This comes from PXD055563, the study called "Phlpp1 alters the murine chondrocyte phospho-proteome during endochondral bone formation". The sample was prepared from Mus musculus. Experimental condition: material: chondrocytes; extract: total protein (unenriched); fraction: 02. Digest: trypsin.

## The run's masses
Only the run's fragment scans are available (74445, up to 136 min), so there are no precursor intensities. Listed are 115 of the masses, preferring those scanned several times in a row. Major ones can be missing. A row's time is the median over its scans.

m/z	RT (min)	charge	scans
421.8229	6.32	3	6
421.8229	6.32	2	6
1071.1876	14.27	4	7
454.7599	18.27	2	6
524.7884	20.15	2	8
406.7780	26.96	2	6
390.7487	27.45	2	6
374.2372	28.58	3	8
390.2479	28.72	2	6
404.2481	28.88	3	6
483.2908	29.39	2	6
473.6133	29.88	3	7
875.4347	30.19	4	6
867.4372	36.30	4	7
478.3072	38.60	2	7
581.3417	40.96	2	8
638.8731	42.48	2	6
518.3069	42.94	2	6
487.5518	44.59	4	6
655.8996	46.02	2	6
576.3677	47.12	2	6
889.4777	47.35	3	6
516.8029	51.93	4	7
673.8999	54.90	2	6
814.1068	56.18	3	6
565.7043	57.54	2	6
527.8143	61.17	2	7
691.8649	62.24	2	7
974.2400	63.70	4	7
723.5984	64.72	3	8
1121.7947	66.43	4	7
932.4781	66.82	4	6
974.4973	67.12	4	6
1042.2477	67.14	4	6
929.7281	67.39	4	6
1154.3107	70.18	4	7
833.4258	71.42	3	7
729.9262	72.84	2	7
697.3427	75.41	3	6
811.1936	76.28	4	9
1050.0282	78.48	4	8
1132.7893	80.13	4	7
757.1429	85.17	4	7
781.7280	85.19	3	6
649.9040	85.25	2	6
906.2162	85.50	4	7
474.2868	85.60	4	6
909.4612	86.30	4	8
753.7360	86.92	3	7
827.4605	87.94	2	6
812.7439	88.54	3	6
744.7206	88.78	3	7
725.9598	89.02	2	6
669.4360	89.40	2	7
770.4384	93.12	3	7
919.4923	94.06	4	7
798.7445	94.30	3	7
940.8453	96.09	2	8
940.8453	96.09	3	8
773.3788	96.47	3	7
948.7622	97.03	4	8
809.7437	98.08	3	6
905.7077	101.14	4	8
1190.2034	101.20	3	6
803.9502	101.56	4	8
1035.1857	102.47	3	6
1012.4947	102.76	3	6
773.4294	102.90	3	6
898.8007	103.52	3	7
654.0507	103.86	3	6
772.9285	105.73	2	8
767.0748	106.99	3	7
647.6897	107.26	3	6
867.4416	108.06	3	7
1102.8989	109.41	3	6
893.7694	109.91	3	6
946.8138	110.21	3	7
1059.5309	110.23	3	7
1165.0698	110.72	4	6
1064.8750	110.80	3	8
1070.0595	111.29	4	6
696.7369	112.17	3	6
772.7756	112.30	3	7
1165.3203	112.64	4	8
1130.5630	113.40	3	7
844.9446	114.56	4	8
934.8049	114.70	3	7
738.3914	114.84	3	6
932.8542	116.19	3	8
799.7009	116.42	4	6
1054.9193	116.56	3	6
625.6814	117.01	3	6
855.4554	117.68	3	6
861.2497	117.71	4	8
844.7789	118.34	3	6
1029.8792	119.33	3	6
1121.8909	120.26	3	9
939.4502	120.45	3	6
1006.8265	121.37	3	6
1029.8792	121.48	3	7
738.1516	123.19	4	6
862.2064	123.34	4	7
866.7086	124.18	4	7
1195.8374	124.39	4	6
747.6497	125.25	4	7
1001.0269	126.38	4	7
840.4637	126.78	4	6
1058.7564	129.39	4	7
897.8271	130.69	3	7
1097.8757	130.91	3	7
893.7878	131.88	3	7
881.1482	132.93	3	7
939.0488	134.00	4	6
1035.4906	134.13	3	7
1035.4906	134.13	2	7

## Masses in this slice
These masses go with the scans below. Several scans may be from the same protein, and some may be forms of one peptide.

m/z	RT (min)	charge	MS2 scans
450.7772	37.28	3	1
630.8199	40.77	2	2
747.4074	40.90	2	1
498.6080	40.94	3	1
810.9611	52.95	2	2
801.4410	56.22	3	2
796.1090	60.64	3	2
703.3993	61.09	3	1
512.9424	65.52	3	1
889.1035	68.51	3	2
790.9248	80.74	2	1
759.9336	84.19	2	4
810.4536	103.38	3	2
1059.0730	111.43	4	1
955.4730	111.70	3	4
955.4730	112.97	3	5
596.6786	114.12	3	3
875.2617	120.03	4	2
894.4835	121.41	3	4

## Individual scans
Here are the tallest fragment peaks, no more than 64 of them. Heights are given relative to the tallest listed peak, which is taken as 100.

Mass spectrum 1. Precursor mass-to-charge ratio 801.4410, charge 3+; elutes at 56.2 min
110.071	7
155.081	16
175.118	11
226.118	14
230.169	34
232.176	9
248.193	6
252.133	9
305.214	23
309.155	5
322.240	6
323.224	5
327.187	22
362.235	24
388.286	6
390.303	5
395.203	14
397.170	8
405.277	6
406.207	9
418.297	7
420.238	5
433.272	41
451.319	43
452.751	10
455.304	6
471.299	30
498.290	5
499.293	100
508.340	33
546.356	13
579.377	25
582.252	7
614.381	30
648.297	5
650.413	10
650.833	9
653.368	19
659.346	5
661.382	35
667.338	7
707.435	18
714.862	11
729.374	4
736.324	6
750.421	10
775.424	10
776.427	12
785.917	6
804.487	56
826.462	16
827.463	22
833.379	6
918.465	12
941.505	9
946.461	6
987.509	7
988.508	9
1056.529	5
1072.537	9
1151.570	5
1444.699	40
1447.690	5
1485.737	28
Assignments: 451.319 = y1+ +K[TMTpro], 508.340 = y2+ +G, 579.377 = y3+ +A, 650.413 = y4+ +A, 707.435 = y5+ +G, 804.487 = y6+ +P, 362.235 = b1+ +[TMTpro]-G, 499.293 = b2+ +H, 653.368 = b4+ +PG, 327.187 = b4++, 750.421 = b5+ +P, 452.751 = b7++ +PG, 650.833 = b11++, 714.862 = b12++ +Q, 1485.737 = b13+ +G, 471.299 = a2+, 155.081 = internal-PG, 226.118 = internal-PGA, 252.133 = internal-PGP, 309.155 = internal-GPPG, 397.170 = internal-PP[Oxidation]GE, 406.207 = internal-PGPPG, 582.252 = internal-PP[Oxidation]GEQG, 110.071 = Imm-H, 305.214 = cleaved tag
Match: [TMTpro]-GHPGPPGPP[Oxidation]GEQGLPGAAGK[TMTpro] [65%] / none of these [35%]
From: Collagen alpha-1(XI) chain (Col11a1, Q61245) (or a close relative), if the peptide is right

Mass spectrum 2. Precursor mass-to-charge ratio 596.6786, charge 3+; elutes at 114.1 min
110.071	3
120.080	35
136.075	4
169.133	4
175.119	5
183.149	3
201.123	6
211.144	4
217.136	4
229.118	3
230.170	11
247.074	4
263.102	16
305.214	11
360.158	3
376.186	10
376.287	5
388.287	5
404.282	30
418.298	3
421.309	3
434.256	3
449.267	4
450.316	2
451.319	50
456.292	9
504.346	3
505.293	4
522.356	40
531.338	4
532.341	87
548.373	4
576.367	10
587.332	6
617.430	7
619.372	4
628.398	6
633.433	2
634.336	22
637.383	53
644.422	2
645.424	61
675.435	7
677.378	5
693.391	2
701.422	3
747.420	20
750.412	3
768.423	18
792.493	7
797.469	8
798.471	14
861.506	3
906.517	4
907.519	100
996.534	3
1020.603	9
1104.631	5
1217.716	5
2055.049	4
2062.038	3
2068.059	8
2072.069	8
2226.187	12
Assignments: 451.319 = y1+ +K[TMTpro], 522.356 = y2+ +A, 637.383 = y3+ +D, 768.423 = y4+ +M, 996.534 = y6+ +DL, 404.282 = b1+ +[TMTpro]-V, 532.341 = b2+ +Q, 645.424 = b3+ +I, 792.493 = b4+ +F, 907.519 = b5+ +D, 1020.603 = b6+ +L, 619.372 = y3-H2O+, 750.412 = y4-H2O+, 628.398 = b3-NH3+, 376.287 = a1+, 504.346 = a2+, 617.430 = a3+, 201.123 = internal-DL-CO, 229.118 = internal-DL, 247.074 = internal-MD, 263.102 = internal-FD, 360.158 = internal-DLM, 376.186 = internal-IFD, 120.080 = Imm-F, 305.214 = cleaved tag
Match: [TMTpro]-VQIFDLMDAK[TMTpro] [99%]
From: Serine/threonine-protein kinase Nek7 (Nek7, Q9ES74)
Likely co-fragmented peptide: [TMTpro]-EAELLEPLMPAIR (3+), giving 175.119 = y1+, 456.292 = y4+, 505.293 = b2+, 587.332 = y5+, 634.336 = b3+, 747.420 = b4+, 797.469 = y7+

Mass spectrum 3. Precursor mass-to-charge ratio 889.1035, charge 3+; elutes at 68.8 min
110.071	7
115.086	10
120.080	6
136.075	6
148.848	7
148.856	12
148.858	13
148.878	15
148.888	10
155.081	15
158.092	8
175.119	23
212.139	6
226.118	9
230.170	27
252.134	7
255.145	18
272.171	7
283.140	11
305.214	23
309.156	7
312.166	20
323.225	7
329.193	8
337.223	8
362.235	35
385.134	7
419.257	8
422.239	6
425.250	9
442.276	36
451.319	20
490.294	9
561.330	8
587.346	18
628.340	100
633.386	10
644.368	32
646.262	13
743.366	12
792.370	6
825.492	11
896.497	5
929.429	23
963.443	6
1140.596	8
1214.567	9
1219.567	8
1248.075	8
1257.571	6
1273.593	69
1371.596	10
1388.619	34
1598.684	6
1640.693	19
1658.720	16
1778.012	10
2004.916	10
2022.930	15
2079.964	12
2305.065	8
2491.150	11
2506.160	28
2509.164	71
Assignments: 175.119 = y1+ +R, 272.171 = y2+ +P, 329.193 = y3+ +G, 442.276 = y4+ +I, 628.340 = y6+ +GE, 743.366 = y7+ +D, 929.429 = y9+ +GE, 1273.593 = y12+ +GMR, 1388.619 = y13+ +D, 362.235 = b1+ +[TMTpro]-G, 587.346 = b3+ +PQ, 644.368 = b4+ +G, 158.092 = y1-NH3+, 255.145 = y2-NH3+, 312.166 = y3-NH3+, 425.250 = y4-NH3+, 1371.596 = y13-NH3+, 1640.693 = y16-NH3+, 2004.916 = y20-NH3+, 155.081 = internal-GP, 226.118 = internal-PQ, 252.134 = internal-GPP, 283.140 = internal-PQG, 309.156 = internal-GPPG, 385.134 = internal-PGDD, 422.239 = internal-PGLPG, 305.214 = cleaved tag
Match: [TMTpro]-GPQGPPGLPGDDGMRGEDGEIGPR [99%]
From: Collagen alpha-1(XI) chain (Col11a1, Q61245)

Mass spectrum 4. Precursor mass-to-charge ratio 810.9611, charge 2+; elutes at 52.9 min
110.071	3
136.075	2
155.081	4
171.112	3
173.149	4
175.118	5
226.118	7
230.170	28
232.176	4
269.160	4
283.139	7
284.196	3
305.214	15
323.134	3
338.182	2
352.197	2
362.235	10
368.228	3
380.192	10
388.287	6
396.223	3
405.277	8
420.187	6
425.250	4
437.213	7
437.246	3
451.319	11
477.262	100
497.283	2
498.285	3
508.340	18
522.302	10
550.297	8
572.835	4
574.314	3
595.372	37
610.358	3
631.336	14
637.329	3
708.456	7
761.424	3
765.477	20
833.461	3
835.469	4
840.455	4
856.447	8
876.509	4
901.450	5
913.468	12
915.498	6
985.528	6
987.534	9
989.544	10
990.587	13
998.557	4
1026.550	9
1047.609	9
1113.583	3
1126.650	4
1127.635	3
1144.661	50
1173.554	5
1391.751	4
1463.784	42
Assignments: 451.319 = y1+ +K[TMTpro], 508.340 = y2+ +G, 595.372 = y3+ +S, 708.456 = y4+ +I, 765.477 = y5+ +G, 990.587 = y7+ +PQ, 1047.609 = y8+ +G, 1144.661 = y9+ +P, 572.835 = y9++, 362.235 = b1+ +[TMTpro]-G, 477.262 = b2+ +D, 574.314 = b3+ +P, 631.336 = b4+ +G, 856.447 = b6+ +PQ, 913.468 = b7+ +G, 1026.550 = b8+ +I, 1113.583 = b9+ +S, 876.509 = y6-NH3+, 1126.650 = y9-H2O+, 1127.635 = y9-NH3+, 998.557 = a8+, 155.081 = internal-PG, 171.112 = internal-GI, 226.118 = internal-PQ, 283.139 = internal-GPQ, 380.192 = internal-PGPQ, 396.223 = internal-PQGI, 437.213 = internal-PGPQG, 550.297 = internal-PGPQGI, 305.214 = cleaved tag
Match: [TMTpro]-GDPGPQGISGK[TMTpro] [99%]
From: Collagen alpha-1(XI) chain (Col11a1, Q61245)

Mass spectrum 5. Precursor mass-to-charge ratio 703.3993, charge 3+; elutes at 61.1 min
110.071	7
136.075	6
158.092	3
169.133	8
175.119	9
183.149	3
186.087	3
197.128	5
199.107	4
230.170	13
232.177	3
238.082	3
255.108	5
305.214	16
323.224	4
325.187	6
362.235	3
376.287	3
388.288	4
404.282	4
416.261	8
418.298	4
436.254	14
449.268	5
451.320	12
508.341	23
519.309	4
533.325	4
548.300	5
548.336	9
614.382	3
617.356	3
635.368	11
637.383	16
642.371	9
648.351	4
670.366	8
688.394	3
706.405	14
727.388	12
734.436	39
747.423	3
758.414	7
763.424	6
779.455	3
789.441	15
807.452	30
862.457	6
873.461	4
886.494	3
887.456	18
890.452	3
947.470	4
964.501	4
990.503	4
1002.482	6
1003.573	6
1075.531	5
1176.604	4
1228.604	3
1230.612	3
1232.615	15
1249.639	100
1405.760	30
Assignments: 451.320 = y1+ +K[TMTpro], 508.341 = y2+ +G, 637.383 = y3+ +E, 734.436 = y4+ +P, 362.235 = b1+ +[TMTpro]-G, 449.268 = b2+ +S, 548.336 = b3+ +V, 635.368 = b4+ +S, 706.405 = b5+ +A, 807.452 = b6+ +T, 1003.573 = b8+ +PV, 642.371 = y10-H2O++, 617.356 = b4-H2O+, 688.394 = b5-H2O+, 789.441 = b6-H2O+, 886.494 = b7-H2O+, 779.455 = a6+, 325.187 = internal-PVQ, 305.214 = cleaved tag
Match: [TMTpro]-GSVSATPVQGSVPEGK[TMTpro] [99%]
From: Arf-GAP domain and FG repeat-containing protein 2 (Agfg2, Q80WC7)

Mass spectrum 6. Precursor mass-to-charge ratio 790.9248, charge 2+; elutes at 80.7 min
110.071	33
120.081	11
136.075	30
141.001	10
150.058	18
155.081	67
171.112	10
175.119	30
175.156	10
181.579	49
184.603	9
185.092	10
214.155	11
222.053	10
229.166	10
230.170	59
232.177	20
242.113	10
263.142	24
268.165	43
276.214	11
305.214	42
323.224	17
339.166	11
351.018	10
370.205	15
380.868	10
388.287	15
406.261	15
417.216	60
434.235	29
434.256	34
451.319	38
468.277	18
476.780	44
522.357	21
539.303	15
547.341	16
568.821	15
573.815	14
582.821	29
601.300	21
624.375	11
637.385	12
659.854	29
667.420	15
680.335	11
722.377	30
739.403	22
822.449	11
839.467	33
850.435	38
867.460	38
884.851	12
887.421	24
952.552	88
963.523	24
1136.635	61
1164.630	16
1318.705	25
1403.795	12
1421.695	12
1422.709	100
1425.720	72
Assignments: 150.058 = y1+ +M, 263.142 = y2+ +L, 417.216 = y4+ +PG, 601.300 = y6+ +PS, 468.277 = b1+ +[TMTpro]-Y, 624.375 = b2+ +R, 739.403 = b3+ +D, 867.460 = b4+ +Q, 539.303 = b6++ +IP, 1164.630 = b7+ +S, 582.821 = b7++, 1318.705 = b9+ +PG, 659.854 = b9++, 722.377 = b3-NH3+, 850.435 = b4-NH3+, 963.523 = b5-NH3+, 573.815 = b7-H2O++, 839.467 = a4+, 1136.635 = a7+, 242.113 = internal-SPG, 268.165 = internal-PGL, 339.166 = internal-PSPG, 136.075 = Imm-Y, 305.214 = cleaved tag
Match: [TMTpro]-YRDQIPSPGLM [99%]
From: Sodium/potassium-transporting ATPase subunit beta-3 (Atp1b3, P97370)

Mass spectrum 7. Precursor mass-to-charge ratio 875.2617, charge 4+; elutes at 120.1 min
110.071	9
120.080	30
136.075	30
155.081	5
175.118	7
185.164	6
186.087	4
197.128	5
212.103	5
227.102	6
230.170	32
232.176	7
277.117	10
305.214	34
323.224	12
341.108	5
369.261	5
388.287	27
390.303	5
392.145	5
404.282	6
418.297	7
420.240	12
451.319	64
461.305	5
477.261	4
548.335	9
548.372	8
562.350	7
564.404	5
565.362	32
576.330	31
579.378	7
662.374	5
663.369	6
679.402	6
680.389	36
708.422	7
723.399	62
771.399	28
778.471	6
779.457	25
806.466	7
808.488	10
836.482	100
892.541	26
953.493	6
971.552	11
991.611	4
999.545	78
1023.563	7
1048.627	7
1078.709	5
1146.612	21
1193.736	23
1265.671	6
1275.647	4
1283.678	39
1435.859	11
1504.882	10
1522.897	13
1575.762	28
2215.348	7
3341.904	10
Assignments: 451.319 = y1+ +K[TMTpro], 579.378 = y2+ +Q, 708.422 = y3+ +E, 1023.563 = y6+ +SVE, 1283.678 = y8+ +PY, 369.261 = b1++ +[TMTpro]-K[TMTpro], 1078.709 = b4+ +LVE, 1193.736 = b5+ +D, 1435.859 = b7+ +LE, 1522.897 = b8+ +S, 2215.348 = b11+ +FLK[TMTpro], 562.350 = y2-NH3+, 1265.671 = y8-H2O+, 1504.882 = b8-H2O+, 120.080 = Imm-F, 136.075 = Imm-Y, 305.214 = cleaved tag
Match: [TMTpro]-K[TMTpro]LVEDLESFLK[TMTpro]PYSVEEQK[TMTpro] [99%]
From: Sodium/potassium-transporting ATPase subunit beta-3 (Atp1b3, P97370)

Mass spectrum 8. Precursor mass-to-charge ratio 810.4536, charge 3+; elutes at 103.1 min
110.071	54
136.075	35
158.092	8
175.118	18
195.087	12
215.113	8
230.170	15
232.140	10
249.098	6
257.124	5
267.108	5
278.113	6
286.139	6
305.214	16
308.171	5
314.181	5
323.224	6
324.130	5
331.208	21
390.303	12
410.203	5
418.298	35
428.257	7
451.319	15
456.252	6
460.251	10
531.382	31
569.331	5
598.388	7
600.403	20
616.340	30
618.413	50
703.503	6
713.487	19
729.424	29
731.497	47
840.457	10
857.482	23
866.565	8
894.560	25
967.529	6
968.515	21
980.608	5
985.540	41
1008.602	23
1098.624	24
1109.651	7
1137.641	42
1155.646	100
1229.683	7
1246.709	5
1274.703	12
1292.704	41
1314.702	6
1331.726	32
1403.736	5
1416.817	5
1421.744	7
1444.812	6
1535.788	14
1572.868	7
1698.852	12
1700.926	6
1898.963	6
Assignments: 175.118 = y1+ +R, 232.140 = y2+ +G, 331.208 = y3+ +V, 460.251 = y4+ +E, 616.340 = y6+ +GV, 729.424 = y7+ +L, 857.482 = y8+ +Q, 985.540 = y9+ +Q, 1098.624 = y10+ +I, 1155.646 = y11+ +G, 1292.704 = y12+ +H, 1421.744 = y13+ +E, 1535.788 = y14+ +N, 1698.852 = y15+ +Y, 1898.963 = y17+ +SL, 418.298 = b1+ +[TMTpro]-L, 531.382 = b2+ +L, 618.413 = b3+ +S, 731.497 = b4+ +L, 894.560 = b5+ +Y, 1008.602 = b6+ +N, 1137.641 = b7+ +E, 1274.703 = b8+ +H, 1331.726 = b9+ +G, 1444.812 = b10+ +I, 1572.868 = b11+ +Q, 1700.926 = b12+ +Q, 158.092 = y1-NH3+, 215.113 = y2-NH3+, 314.181 = y3-NH3+, 840.457 = y8-NH3+, 967.529 = y9-H2O+, 968.515 = y9-NH3+, 1403.736 = y13-H2O+, 600.403 = b3-H2O+, 713.487 = b4-H2O+, 1314.702 = b9-NH3+, 390.303 = a1+, 703.503 = a4+, 866.565 = a5+, 980.608 = a6+, 1109.651 = a7+, 1246.709 = a8+, 1416.817 = a10+, 195.087 = internal-HG, 249.098 = internal-EH-H2O, 257.124 = internal-QQ, 267.108 = internal-EH, 278.113 = internal-YN, 286.139 = internal-GVE, 308.171 = internal-HGI, 324.130 = internal-EHG, 110.071 = Imm-H, 136.075 = Imm-Y, 305.214 = cleaved tag
Match: [TMTpro]-LLSLYNEHGIQQLGVEVGR [99%]
From: Collagen alpha-1(XI) chain (Col11a1, Q61245)

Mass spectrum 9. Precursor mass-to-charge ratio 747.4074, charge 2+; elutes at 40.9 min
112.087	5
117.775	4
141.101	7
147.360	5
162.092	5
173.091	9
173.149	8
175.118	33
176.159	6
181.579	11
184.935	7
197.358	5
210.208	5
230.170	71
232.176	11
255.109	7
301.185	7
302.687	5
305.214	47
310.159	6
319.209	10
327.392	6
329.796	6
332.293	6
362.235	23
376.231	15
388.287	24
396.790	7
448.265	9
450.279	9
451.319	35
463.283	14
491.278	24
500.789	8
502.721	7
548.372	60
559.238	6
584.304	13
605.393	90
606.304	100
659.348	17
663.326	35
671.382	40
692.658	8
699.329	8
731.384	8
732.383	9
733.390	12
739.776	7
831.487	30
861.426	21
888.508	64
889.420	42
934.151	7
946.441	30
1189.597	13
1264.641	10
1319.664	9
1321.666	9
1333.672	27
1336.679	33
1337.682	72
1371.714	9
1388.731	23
Assignments: 451.319 = y1+ +K[TMTpro], 548.372 = y2+ +P, 605.393 = y3+ +G, 831.487 = y5+ +PE, 888.508 = y6+ +G, 362.235 = b1+ +[TMTpro]-G, 491.278 = b2+ +E, 606.304 = b3+ +D, 663.326 = b4+ +G, 889.420 = b6+ +PE, 946.441 = b7+ +G, 463.283 = a2+, 861.426 = a6+, 305.214 = cleaved tag
Match: [TMTpro]-GEDGPEGPK[TMTpro] [99%]
From: Collagen alpha-1(XI) chain (Col11a1, Q61245) (or a close relative)

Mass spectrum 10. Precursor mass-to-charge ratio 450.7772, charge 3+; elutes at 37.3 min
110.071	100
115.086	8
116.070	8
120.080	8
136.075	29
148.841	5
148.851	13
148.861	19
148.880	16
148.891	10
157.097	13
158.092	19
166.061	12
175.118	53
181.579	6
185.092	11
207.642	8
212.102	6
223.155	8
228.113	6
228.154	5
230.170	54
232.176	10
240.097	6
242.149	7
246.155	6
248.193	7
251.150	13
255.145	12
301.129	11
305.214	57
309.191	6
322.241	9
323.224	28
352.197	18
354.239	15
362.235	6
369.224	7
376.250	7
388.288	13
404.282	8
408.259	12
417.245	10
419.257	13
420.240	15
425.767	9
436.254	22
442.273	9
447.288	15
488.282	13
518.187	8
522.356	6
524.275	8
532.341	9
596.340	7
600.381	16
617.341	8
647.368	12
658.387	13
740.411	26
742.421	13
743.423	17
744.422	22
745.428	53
Assignments: none made
Match: no confident match

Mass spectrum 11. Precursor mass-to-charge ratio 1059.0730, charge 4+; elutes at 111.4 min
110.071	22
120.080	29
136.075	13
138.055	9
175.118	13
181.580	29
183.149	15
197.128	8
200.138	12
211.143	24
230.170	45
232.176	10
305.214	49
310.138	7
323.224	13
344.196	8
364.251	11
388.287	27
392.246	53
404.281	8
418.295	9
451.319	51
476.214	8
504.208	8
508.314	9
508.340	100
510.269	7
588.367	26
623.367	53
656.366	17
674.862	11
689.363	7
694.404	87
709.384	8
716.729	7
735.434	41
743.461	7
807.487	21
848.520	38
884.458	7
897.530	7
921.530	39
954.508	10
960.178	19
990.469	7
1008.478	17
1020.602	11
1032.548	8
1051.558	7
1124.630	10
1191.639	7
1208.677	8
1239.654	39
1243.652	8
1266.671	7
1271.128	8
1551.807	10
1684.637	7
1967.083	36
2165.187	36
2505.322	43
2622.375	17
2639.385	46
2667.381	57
Assignments: 451.319 = y1+ +K[TMTpro], 508.340 = y2+ +G, 623.367 = y3+ +D, 694.404 = y4+ +A, 807.487 = y5+ +I, 921.530 = y6+ +N, 1020.602 = y7+ +V, 1208.677 = y9+ +ST, 392.246 = b1+ +[TMTpro]-S, 588.367 = b3+ +PV, 735.434 = b4+ +F, 848.520 = b5+ +L, 1124.630 = b7+ +FE, 1239.654 = b8+ +D, 1967.083 = b12+, 656.366 = b12+++, 2165.187 = b14+ +PT, 2505.322 = b17+ +PEN, 960.178 = b20+++ +YPL, 364.251 = a1+, 183.149 = internal-PL-CO, 197.128 = internal-PV, 211.143 = internal-PL, 344.196 = internal-PVF, 504.208 = internal-PENY, 110.071 = Imm-H, 120.080 = Imm-F, 136.075 = Imm-Y, 305.214 = cleaved tag
Match: [TMTpro]-SPVFLFEDHTGK[TMTpro]PTPENYPLFSTVNIADGK[TMTpro] [99%]
From: Collagen alpha-1(XI) chain (Col11a1, Q61245)

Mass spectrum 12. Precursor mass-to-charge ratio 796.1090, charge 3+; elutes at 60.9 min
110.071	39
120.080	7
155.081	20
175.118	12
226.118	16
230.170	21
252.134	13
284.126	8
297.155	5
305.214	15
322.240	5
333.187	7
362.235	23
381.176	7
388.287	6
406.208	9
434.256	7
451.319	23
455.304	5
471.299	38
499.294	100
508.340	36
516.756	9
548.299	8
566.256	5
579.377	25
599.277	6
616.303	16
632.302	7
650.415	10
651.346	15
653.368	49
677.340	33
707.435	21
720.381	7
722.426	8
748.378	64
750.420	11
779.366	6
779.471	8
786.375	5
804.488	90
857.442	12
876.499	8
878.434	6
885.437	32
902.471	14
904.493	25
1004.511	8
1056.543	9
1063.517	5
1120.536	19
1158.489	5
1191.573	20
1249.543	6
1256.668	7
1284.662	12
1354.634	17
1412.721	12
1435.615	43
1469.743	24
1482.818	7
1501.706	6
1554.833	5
Assignments: 451.319 = y1+ +K[TMTpro], 508.340 = y2+ +G, 579.377 = y3+ +A, 650.415 = y4+ +A, 707.435 = y5+ +G, 804.488 = y6+ +P, 1482.818 = y13+, 362.235 = b1+ +[TMTpro]-G, 499.294 = b2+ +H, 653.368 = b4+ +PG, 750.420 = b5+ +P, 904.493 = b7+ +PG, 1284.662 = b11+, 1412.721 = b12+ +Q, 1469.743 = b13+ +G, 471.299 = a2+, 722.426 = a5+, 876.499 = a7+, 1256.668 = a11+, 155.081 = internal-PG, 226.118 = internal-PGA, 252.134 = internal-PGP, 284.126 = internal-PGE, 297.155 = internal-PGAA, 381.176 = internal-PPGE, 406.208 = internal-PGPPG, 566.256 = internal-PPGEQG, 110.071 = Imm-H, 305.214 = cleaved tag
Match: [TMTpro]-GHPGPPGPPGEQGLPGAAGK[TMTpro] [99%]
From: Collagen alpha-1(XI) chain (Col11a1, Q61245) (or a close relative)

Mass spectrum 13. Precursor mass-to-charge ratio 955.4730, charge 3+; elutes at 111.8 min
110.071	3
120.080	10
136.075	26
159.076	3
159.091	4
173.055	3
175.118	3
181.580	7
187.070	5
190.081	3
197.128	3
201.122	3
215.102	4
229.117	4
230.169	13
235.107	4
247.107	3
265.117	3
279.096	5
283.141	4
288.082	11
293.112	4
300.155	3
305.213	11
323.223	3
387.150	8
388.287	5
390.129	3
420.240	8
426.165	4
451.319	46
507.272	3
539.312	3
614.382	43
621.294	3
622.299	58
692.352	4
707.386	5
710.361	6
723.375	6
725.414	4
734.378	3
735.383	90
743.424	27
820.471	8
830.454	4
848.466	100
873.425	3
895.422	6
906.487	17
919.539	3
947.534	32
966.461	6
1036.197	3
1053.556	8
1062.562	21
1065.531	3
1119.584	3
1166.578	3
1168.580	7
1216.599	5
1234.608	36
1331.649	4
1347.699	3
Assignments: 451.319 = y1+ +K[TMTpro], 614.382 = y2+ +Y, 743.424 = y3+ +E, 906.487 = y4+ +Y, 1053.556 = y5+ +F, 1168.580 = y6+ +D, 1331.649 = y7+ +Y, 420.240 = b1+ +[TMTpro]-D, 507.272 = b2+ +S, 622.299 = b3+ +D, 735.383 = b4+ +L, 848.466 = b5+ +L, 947.534 = b6+ +V, 1062.562 = b7+ +D, 1119.584 = b8+ +G, 1234.608 = b9+ +D, 1347.699 = b10+ +L, 725.414 = y3-H2O+, 830.454 = b5-H2O+, 1216.599 = b9-H2O+, 707.386 = a4+, 820.471 = a5+, 919.539 = a6+, 159.076 = internal-GE-CO, 173.055 = internal-DG, 187.070 = internal-GE, 201.122 = internal-DL-CO, 215.102 = internal-VD, 229.117 = internal-DL, 265.117 = internal-EY-CO, 279.096 = internal-YD, 288.082 = internal-DGD, 293.112 = internal-EY, 300.155 = internal-LGE, 387.150 = internal-VDGD, 426.165 = internal-YDF, 120.080 = Imm-F, 136.075 = Imm-Y, 305.213 = cleaved tag
Match: [TMTpro]-DSDLLVDGDLGEYDFYEYK[TMTpro] [99%]
From: Collagen alpha-1(XI) chain (Col11a1, Q61245)

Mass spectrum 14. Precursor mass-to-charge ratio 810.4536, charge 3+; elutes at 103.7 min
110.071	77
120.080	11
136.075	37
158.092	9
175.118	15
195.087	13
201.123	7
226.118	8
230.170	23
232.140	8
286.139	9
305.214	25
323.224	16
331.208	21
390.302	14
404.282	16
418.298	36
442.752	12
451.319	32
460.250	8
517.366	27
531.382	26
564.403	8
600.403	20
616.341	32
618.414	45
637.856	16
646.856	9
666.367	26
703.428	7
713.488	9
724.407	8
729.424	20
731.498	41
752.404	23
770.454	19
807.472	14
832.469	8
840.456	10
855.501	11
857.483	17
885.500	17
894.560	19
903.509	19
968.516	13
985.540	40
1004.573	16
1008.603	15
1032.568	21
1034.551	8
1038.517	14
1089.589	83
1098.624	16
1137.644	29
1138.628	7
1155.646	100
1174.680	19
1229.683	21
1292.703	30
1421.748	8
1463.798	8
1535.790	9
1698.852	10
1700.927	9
Same precursor as scan 8. Recurring here: scan 8's y8+, y9+, y10+, y11+, y12+, y13+, y14+ and y15+.
Assignments: 175.118 = y1+ +R, 232.140 = y2+ +G, 331.208 = y3+ +V, 460.250 = y4+ +E, 616.341 = y6+ +GV, 729.424 = y7+ +L, 857.483 = y8+ +Q, 985.540 = y9+ +Q, 1098.624 = y10+ +I, 1155.646 = y11+ +G, 1292.703 = y12+ +H, 646.856 = y12++, 1421.748 = y13+ +E, 1535.790 = y14+ +N, 1698.852 = y15+ +Y, 418.298 = b1+ +[TMTpro]-L, 531.382 = b2+ +L, 618.414 = b3+ +S, 731.498 = b4+ +L, 894.560 = b5+ +Y, 1008.603 = b6+ +N, 1137.644 = b7+ +E, 637.856 = b8++ +H, 666.367 = b9++ +G, 1700.927 = b12+ +IQQ, 158.092 = y1-NH3+, 840.456 = y8-NH3+, 968.516 = y9-NH3+, 1138.628 = y11-NH3+, 600.403 = b3-H2O+, 713.488 = b4-H2O+, 390.302 = a1+, 195.087 = internal-HG, 201.123 = internal-LS, 286.139 = internal-GVE, 110.071 = Imm-H, 136.075 = Imm-Y, 305.214 = cleaved tag
Match: [TMTpro]-LLSLYNEHGIQQLGVEVGR [99%]
From: Collagen alpha-1(XI) chain (Col11a1, Q61245)

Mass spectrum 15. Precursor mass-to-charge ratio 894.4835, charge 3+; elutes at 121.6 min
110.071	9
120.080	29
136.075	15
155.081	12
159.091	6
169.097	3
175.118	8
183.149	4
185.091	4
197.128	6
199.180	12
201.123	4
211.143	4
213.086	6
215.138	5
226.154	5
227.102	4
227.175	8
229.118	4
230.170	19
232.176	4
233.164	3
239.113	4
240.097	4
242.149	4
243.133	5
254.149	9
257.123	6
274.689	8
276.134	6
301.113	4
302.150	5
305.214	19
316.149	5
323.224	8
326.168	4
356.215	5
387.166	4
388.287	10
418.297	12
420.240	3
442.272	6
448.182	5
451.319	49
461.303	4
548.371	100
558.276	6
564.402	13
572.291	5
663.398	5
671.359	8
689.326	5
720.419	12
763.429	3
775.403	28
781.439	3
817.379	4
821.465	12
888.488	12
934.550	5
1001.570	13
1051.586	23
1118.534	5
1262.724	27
Assignments: 451.319 = y1+ +K[TMTpro], 548.371 = y2+ +P, 274.689 = y2++, 663.398 = y3+ +D, 720.419 = y4+ +G, 821.465 = y5+ +T, 934.550 = y6+ +I, 227.175 = b2+ +IL, 356.215 = b3+ +E, 572.291 = b5+ +TD, 671.359 = b6+ +V, 1118.534 = b10+, 199.180 = a2+, 185.091 = internal-DP-CO, 197.128 = internal-IT-H2O, 201.123 = internal-DI-CO, 213.086 = internal-DP, 215.138 = internal-IT, 229.118 = internal-DI, 242.149 = internal-IQ, 243.133 = internal-LE, 257.123 = internal-QQ, 276.134 = internal-FQ, 301.113 = internal-QGD, 316.149 = internal-TDV, 448.182 = internal-FQGD, 120.080 = Imm-F, 305.214 = cleaved tag
Match: ILETDVFQGDIQQFLITGDPK[TMTpro] [99%]
From: Collagen alpha-1(XI) chain (Col11a1, Q61245)

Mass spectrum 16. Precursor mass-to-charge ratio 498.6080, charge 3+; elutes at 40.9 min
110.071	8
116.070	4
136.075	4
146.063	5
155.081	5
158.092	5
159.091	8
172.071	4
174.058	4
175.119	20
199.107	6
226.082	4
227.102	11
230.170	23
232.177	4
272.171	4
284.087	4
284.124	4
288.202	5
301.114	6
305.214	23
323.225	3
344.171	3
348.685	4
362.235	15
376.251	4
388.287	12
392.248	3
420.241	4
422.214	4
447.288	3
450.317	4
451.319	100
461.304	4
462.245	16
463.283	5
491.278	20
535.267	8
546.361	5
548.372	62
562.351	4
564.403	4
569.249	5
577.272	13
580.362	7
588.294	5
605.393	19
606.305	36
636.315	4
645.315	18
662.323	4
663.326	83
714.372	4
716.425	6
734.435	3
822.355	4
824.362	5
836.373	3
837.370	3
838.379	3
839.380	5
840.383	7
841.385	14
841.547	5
The same neutral mass as scan 9, at another charge and at about the same time. Recurring here: scan 9's b1+, b2+, b3+, b4+, y1+, y2+ and y3+.
Assignments: 451.319 = y1+ +K[TMTpro], 548.372 = y2+ +P, 605.393 = y3+ +G, 734.435 = y4+ +E, 362.235 = b1+ +[TMTpro]-G, 491.278 = b2+ +E, 606.305 = b3+ +D, 663.326 = b4+ +G, 716.425 = y4-H2O+, 588.294 = b3-H2O+, 645.315 = b4-H2O+, 463.283 = a2+, 155.081 = internal-GP, 199.107 = internal-PE-CO, 227.102 = internal-PE, 284.124 = internal-GPE, 305.214 = cleaved tag
Match: [TMTpro]-GEDGPEGPK[TMTpro] [99%]
From: Collagen alpha-1(XI) chain (Col11a1, Q61245) (or a close relative)

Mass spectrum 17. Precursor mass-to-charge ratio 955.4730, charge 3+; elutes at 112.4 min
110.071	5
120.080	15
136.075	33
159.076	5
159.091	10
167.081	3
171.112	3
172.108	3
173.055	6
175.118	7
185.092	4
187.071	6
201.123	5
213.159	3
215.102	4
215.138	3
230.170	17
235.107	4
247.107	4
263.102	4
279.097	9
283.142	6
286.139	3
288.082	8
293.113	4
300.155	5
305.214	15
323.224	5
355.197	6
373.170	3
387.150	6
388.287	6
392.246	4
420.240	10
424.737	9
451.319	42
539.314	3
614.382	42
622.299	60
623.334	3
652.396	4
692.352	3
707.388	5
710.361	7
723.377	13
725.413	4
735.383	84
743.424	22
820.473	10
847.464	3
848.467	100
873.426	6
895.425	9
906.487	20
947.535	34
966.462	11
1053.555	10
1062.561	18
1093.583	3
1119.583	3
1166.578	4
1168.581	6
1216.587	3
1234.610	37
Same precursor as scan 13. Recurring here: that scan's b8+, b9+, y1+, y2+, y3+, y4+, y5+ and y6+.
Assignments: 451.319 = y1+ +K[TMTpro], 614.382 = y2+ +Y, 743.424 = y3+ +E, 906.487 = y4+ +Y, 1053.555 = y5+ +F, 1168.581 = y6+ +D, 420.240 = b1+ +[TMTpro]-D, 622.299 = b3+ +SD, 735.383 = b4+ +L, 848.467 = b5+ +L, 947.535 = b6+ +V, 1062.561 = b7+ +D, 1119.583 = b8+ +G, 1234.610 = b9+ +D, 725.413 = y3-H2O+, 392.246 = a1+, 707.388 = a4+, 820.473 = a5+, 159.076 = internal-GE-CO, 171.112 = internal-LG, 173.055 = internal-DG, 187.071 = internal-GE, 213.159 = internal-LV, 215.102 = internal-VD, 235.107 = internal-DF-CO, 263.102 = internal-DF, 279.097 = internal-YD, 286.139 = internal-GDL, 288.082 = internal-DGD, 293.113 = internal-EY, 300.155 = internal-LGE, 387.150 = internal-VDGD, 120.080 = Imm-F, 136.075 = Imm-Y, 305.214 = cleaved tag
Match: [TMTpro]-DSDLLVDGDLGEYDFYEYK[TMTpro] [99%]
From: Collagen alpha-1(XI) chain (Col11a1, Q61245)

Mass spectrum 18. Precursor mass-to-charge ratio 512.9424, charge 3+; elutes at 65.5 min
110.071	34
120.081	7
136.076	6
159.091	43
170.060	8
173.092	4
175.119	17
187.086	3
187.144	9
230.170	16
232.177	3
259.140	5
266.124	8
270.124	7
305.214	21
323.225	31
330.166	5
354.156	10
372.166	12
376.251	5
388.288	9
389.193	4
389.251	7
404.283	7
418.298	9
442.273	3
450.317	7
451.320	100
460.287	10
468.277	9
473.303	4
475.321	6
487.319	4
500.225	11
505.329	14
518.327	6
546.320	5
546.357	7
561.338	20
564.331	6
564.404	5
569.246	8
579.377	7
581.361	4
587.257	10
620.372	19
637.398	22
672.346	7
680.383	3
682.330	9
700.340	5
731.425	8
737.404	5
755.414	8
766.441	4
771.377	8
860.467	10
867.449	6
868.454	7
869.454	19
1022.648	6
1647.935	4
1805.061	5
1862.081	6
Assignments: 451.320 = y1+ +K[TMTpro], 637.398 = y2+ +W, 766.441 = y3+ +E, 372.166 = b3+ +SFH, 500.225 = b4+ +Q, 587.257 = b5+ +S, 700.340 = b6+ +L, 771.377 = b7+ +A, 620.372 = y2-NH3+, 354.156 = b3-H2O+, 569.246 = b5-H2O+, 682.330 = b6-H2O+, 672.346 = a6+, 266.124 = internal-HQ, 110.071 = Imm-H, 120.081 = Imm-F, 159.091 = Imm-W, 305.214 = cleaved tag
Match: SFHQSLAEWK[TMTpro] [99%]
From: Sodium/potassium-transporting ATPase subunit beta-3 (Atp1b3, P97370)

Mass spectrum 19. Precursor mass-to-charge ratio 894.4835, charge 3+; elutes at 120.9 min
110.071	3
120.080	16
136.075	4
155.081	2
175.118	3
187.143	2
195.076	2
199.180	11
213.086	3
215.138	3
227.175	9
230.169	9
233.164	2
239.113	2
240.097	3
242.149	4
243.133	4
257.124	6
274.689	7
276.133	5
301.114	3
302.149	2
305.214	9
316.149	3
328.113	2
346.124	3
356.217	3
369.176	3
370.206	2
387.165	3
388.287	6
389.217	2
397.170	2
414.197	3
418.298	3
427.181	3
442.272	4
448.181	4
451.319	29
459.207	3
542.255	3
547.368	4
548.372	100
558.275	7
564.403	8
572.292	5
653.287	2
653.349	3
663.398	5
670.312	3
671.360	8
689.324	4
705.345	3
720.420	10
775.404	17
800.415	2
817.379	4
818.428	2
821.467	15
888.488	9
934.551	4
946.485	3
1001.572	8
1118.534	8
Same precursor as scan 15. Recurring here: that scan's b10+, y1+, y2+, y2++, y3+, y4+, y5+ and y6+.
Assignments: 451.319 = y1+ +K[TMTpro], 548.372 = y2+ +P, 274.689 = y2++, 663.398 = y3+ +D, 720.420 = y4+ +G, 821.467 = y5+ +T, 934.551 = y6+ +I, 227.175 = b2+ +IL, 356.217 = b3+ +E, 572.292 = b5+ +TD, 671.360 = b6+ +V, 818.428 = b7+ +F, 946.485 = b8+ +Q, 1118.534 = b10+ +GD, 653.349 = b6-H2O+, 800.415 = b7-H2O+, 199.180 = a2+, 187.143 = internal-IT-CO, 213.086 = internal-DP, 215.138 = internal-IT, 242.149 = internal-IQ, 243.133 = internal-LE, 257.124 = internal-QQ, 276.133 = internal-FQ, 301.114 = internal-QGD, 316.149 = internal-TDV, 328.113 = internal-ETD-H2O, 346.124 = internal-ETD, 370.206 = internal-IQQ, 389.217 = internal-QFL, 414.197 = internal-QGDI, 448.181 = internal-FQGD, 459.207 = internal-LETD, 120.080 = Imm-F, 305.214 = cleaved tag
Match: ILETDVFQGDIQQFLITGDPK[TMTpro] [99%]
From: Collagen alpha-1(XI) chain (Col11a1, Q61245)

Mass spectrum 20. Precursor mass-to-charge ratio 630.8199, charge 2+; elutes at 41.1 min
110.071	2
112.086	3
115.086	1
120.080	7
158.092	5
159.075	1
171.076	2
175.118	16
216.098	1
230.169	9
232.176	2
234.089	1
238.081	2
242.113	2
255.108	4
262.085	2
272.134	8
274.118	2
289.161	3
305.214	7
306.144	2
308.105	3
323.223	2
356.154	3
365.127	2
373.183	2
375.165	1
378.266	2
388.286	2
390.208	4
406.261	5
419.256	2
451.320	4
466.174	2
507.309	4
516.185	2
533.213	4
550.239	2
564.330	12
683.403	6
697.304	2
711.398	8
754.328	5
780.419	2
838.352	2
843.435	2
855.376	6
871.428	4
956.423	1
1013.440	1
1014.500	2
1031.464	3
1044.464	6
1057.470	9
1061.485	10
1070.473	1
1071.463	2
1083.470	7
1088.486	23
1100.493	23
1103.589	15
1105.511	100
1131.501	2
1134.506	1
Assignments: 175.118 = y1+ +R, 289.161 = y2+ +N, 390.208 = y3+ +T, 550.239 = y4+ +C[Carbamidomethyl], 697.304 = y5+ +F, 754.328 = y6+ +G, 855.376 = y7+ +T, 406.261 = b1+ +[TMTpro]-T, 507.309 = b2+ +T, 564.330 = b3+ +G, 711.398 = b4+ +F, 871.428 = b5+ +C[Carbamidomethyl], 158.092 = y1-NH3+, 272.134 = y2-NH3+, 373.183 = y3-NH3+, 533.213 = y4-NH3+, 838.352 = y7-NH3+, 378.266 = a1+, 683.403 = a4+, 843.435 = a5+, 306.144 = internal-TGF, 365.127 = internal-GFC[Carbamidomethyl], 466.174 = internal-TGFC[Carbamidomethyl], 112.086 = Imm-R-NH3, 120.080 = Imm-F, 305.214 = cleaved tag
Match: [TMTpro]-TTGFC[Carbamidomethyl]TNR [99%]
From: Collagen alpha-1(XI) chain (Col11a1, Q61245)

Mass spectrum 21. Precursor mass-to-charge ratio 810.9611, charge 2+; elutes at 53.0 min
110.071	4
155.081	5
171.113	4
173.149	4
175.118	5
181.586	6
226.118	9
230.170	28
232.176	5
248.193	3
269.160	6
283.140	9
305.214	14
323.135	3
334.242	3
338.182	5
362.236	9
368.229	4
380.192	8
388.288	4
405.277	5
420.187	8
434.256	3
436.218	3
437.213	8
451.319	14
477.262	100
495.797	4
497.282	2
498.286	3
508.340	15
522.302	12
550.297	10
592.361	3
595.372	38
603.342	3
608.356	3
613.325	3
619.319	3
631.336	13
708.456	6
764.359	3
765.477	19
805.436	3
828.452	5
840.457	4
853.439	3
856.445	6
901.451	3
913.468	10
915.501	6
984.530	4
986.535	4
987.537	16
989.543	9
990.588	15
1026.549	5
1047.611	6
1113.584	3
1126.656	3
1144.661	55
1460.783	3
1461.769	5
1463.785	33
Same precursor as scan 4 and at about the same time. The peaks in common include scan 4's y1+, y2+, y3+, y4+, y5+, y7+, y8+ and y9+.
Assignments: 451.319 = y1+ +K[TMTpro], 508.340 = y2+ +G, 595.372 = y3+ +S, 708.456 = y4+ +I, 765.477 = y5+ +G, 990.588 = y7+ +PQ, 495.797 = y7++, 1047.611 = y8+ +G, 1144.661 = y9+ +P, 362.236 = b1+ +[TMTpro]-G, 477.262 = b2+ +D, 631.336 = b4+ +PG, 856.445 = b6+ +PQ, 913.468 = b7+ +G, 1026.549 = b8+ +I, 1113.584 = b9+ +S, 1126.656 = y9-H2O+, 613.325 = b4-H2O+, 334.242 = a1+, 603.342 = a4+, 828.452 = a6+, 155.081 = internal-PG, 171.113 = internal-GI, 226.118 = internal-PQ, 283.140 = internal-GPQ, 380.192 = internal-PGPQ, 437.213 = internal-PGPQG, 550.297 = internal-PGPQGI, 305.214 = cleaved tag
Match: [TMTpro]-GDPGPQGISGK[TMTpro] [99%]
From: Collagen alpha-1(XI) chain (Col11a1, Q61245)

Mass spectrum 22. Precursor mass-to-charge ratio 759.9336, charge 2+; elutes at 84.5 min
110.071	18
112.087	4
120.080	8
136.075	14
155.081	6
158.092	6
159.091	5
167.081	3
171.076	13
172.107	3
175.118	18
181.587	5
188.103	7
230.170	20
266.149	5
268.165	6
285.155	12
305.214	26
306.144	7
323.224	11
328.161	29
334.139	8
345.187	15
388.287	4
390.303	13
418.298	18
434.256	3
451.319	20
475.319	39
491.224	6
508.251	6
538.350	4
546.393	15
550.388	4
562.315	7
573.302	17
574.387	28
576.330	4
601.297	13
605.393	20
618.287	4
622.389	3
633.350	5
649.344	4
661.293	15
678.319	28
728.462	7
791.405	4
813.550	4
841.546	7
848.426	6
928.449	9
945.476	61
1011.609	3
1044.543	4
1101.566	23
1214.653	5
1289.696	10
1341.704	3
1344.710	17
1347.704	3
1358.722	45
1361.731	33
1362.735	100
Assignments: 175.118 = y1+ +R, 345.187 = y3+ +P[Oxidation]G, 508.251 = y4+ +Y, 678.319 = y6+ +P[Oxidation]G, 791.405 = y7+ +L, 848.426 = y8+ +G, 945.476 = y9+ +P, 1044.543 = y10+ +V, 1101.566 = y11+ +G, 418.298 = b1+ +[TMTpro]-L, 475.319 = b2+ +G, 574.387 = b3+ +V, 728.462 = b5+ +PG, 841.546 = b6+ +L, 1011.609 = b8+ +P[Oxidation]G, 158.092 = y1-NH3+, 328.161 = y3-NH3+, 491.224 = y4-NH3+, 661.293 = y6-NH3+, 928.449 = y9-NH3+, 390.303 = a1+, 546.393 = a3+, 813.550 = a6+, 155.081 = internal-PG, 171.076 = internal-P[Oxidation]G, 268.165 = internal-PGL, 334.139 = internal-P[Oxidation]GY, 601.297 = internal-PGLP[Oxidation]GY, 112.087 = Imm-R-NH3, 136.075 = Imm-Y, 305.214 = cleaved tag
Match: [TMTpro]-LGVPGLP[Oxidation]GYP[Oxidation]GR [75%] / none of these [25%]
From: Collagen alpha-1(XI) chain (Col11a1, Q61245) (or a close relative), if the peptide is right

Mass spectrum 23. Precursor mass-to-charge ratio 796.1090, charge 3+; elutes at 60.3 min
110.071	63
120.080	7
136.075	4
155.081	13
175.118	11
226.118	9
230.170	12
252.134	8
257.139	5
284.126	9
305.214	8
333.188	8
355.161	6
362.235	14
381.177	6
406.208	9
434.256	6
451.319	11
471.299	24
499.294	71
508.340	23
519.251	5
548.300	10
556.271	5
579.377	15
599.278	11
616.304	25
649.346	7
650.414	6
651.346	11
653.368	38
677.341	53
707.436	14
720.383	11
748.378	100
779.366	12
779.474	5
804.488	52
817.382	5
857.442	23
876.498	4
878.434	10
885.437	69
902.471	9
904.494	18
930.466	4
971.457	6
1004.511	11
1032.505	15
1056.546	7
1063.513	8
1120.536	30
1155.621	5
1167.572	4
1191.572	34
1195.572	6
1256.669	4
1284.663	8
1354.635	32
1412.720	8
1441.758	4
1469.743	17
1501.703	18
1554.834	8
Same precursor as scan 12. Shared peaks include scan 12's b12+, b13+, y1+, y2+, y3+, y4+, y5+ and y6+.
Assignments: 451.319 = y1+ +K[TMTpro], 508.340 = y2+ +G, 579.377 = y3+ +A, 650.414 = y4+ +A, 707.436 = y5+ +G, 804.488 = y6+ +P, 362.235 = b1+ +[TMTpro]-G, 499.294 = b2+ +H, 653.368 = b4+ +PG, 904.494 = b7+ +PPG, 1155.621 = b10+ +PPG, 1284.663 = b11+ +E, 1412.720 = b12+ +Q, 1469.743 = b13+ +G, 471.299 = a2+, 876.498 = a7+, 1256.669 = a11+, 226.118 = internal-PGA, 252.134 = internal-PGP, 284.126 = internal-PGE, 381.177 = internal-PPGE, 406.208 = internal-PGPPG, 110.071 = Imm-H, 305.214 = cleaved tag
Match: [TMTpro]-GHPGPPGPPGEQGLPGAAGK[TMTpro] [99%]
From: Collagen alpha-1(XI) chain (Col11a1, Q61245) (or a close relative)

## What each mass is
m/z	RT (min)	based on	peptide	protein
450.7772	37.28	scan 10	no label	-
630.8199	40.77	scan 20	[TMTpro]-TTGFC[Carbamidomethyl]TNR	Col11a1
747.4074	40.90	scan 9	[TMTpro]-GEDGPEGPK[TMTpro]	Col11a1 (or a close relative)
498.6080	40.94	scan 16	[TMTpro]-GEDGPEGPK[TMTpro]	Col11a1 (or a close relative)
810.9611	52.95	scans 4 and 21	[TMTpro]-GDPGPQGISGK[TMTpro]	Col11a1
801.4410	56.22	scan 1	[TMTpro]-GHPGPPGPP[Oxidation]GEQGLPGAAGK[TMTpro] (uncertain)	Col11a1 (or a close relative), if the peptide is right
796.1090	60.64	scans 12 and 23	[TMTpro]-GHPGPPGPPGEQGLPGAAGK[TMTpro]	Col11a1 (or a close relative)
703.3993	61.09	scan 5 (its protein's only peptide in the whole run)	[TMTpro]-GSVSATPVQGSVPEGK[TMTpro]	Agfg2 (rests on one peptide)
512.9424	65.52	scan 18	SFHQSLAEWK[TMTpro]	Atp1b3
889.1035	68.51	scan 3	[TMTpro]-GPQGPPGLPGDDGMRGEDGEIGPR	Col11a1
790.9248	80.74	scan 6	[TMTpro]-YRDQIPSPGLM	Atp1b3
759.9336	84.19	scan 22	[TMTpro]-LGVPGLP[Oxidation]GYP[Oxidation]GR (uncertain)	Col11a1 (or a close relative), if the peptide is right
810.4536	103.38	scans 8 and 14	[TMTpro]-LLSLYNEHGIQQLGVEVGR	Col11a1
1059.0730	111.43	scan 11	[TMTpro]-SPVFLFEDHTGK[TMTpro]PTPENYPLFSTVNIADGK[TMTpro]	Col11a1
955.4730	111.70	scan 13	[TMTpro]-DSDLLVDGDLGEYDFYEYK[TMTpro]	Col11a1
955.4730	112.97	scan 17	[TMTpro]-DSDLLVDGDLGEYDFYEYK[TMTpro]	Col11a1
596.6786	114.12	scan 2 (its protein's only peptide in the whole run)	[TMTpro]-VQIFDLMDAK[TMTpro]	Nek7 (rests on one peptide)
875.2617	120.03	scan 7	[TMTpro]-K[TMTpro]LVEDLESFLK[TMTpro]PYSVEEQK[TMTpro]	Atp1b3
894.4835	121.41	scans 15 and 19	ILETDVFQGDIQQFLITGDPK[TMTpro]	Col11a1

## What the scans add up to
- Scans 3, 4, 8, 9, 11, 12, 13, 14, 15, 16, 17, 19, 20, 21 and 23: 9 peptides of Collagen alpha-1(XI) chain (Col11a1, Q61245). These scans cover residues 56-63, 114-162, 209-229, 367-385, 617-640, 806-814, 983-1002 and 1007-1017 of its 1804 residues. 2 of the peptides could also come from a close relative. Scans 1 and 22 may belong here too.
- Scans 6, 7 and 18: 3 peptides of Sodium/potassium-transporting ATPase subunit beta-3 (Atp1b3, P97370). These scans cover residues 8-17, 72-82 and 105-123 of its 278 residues.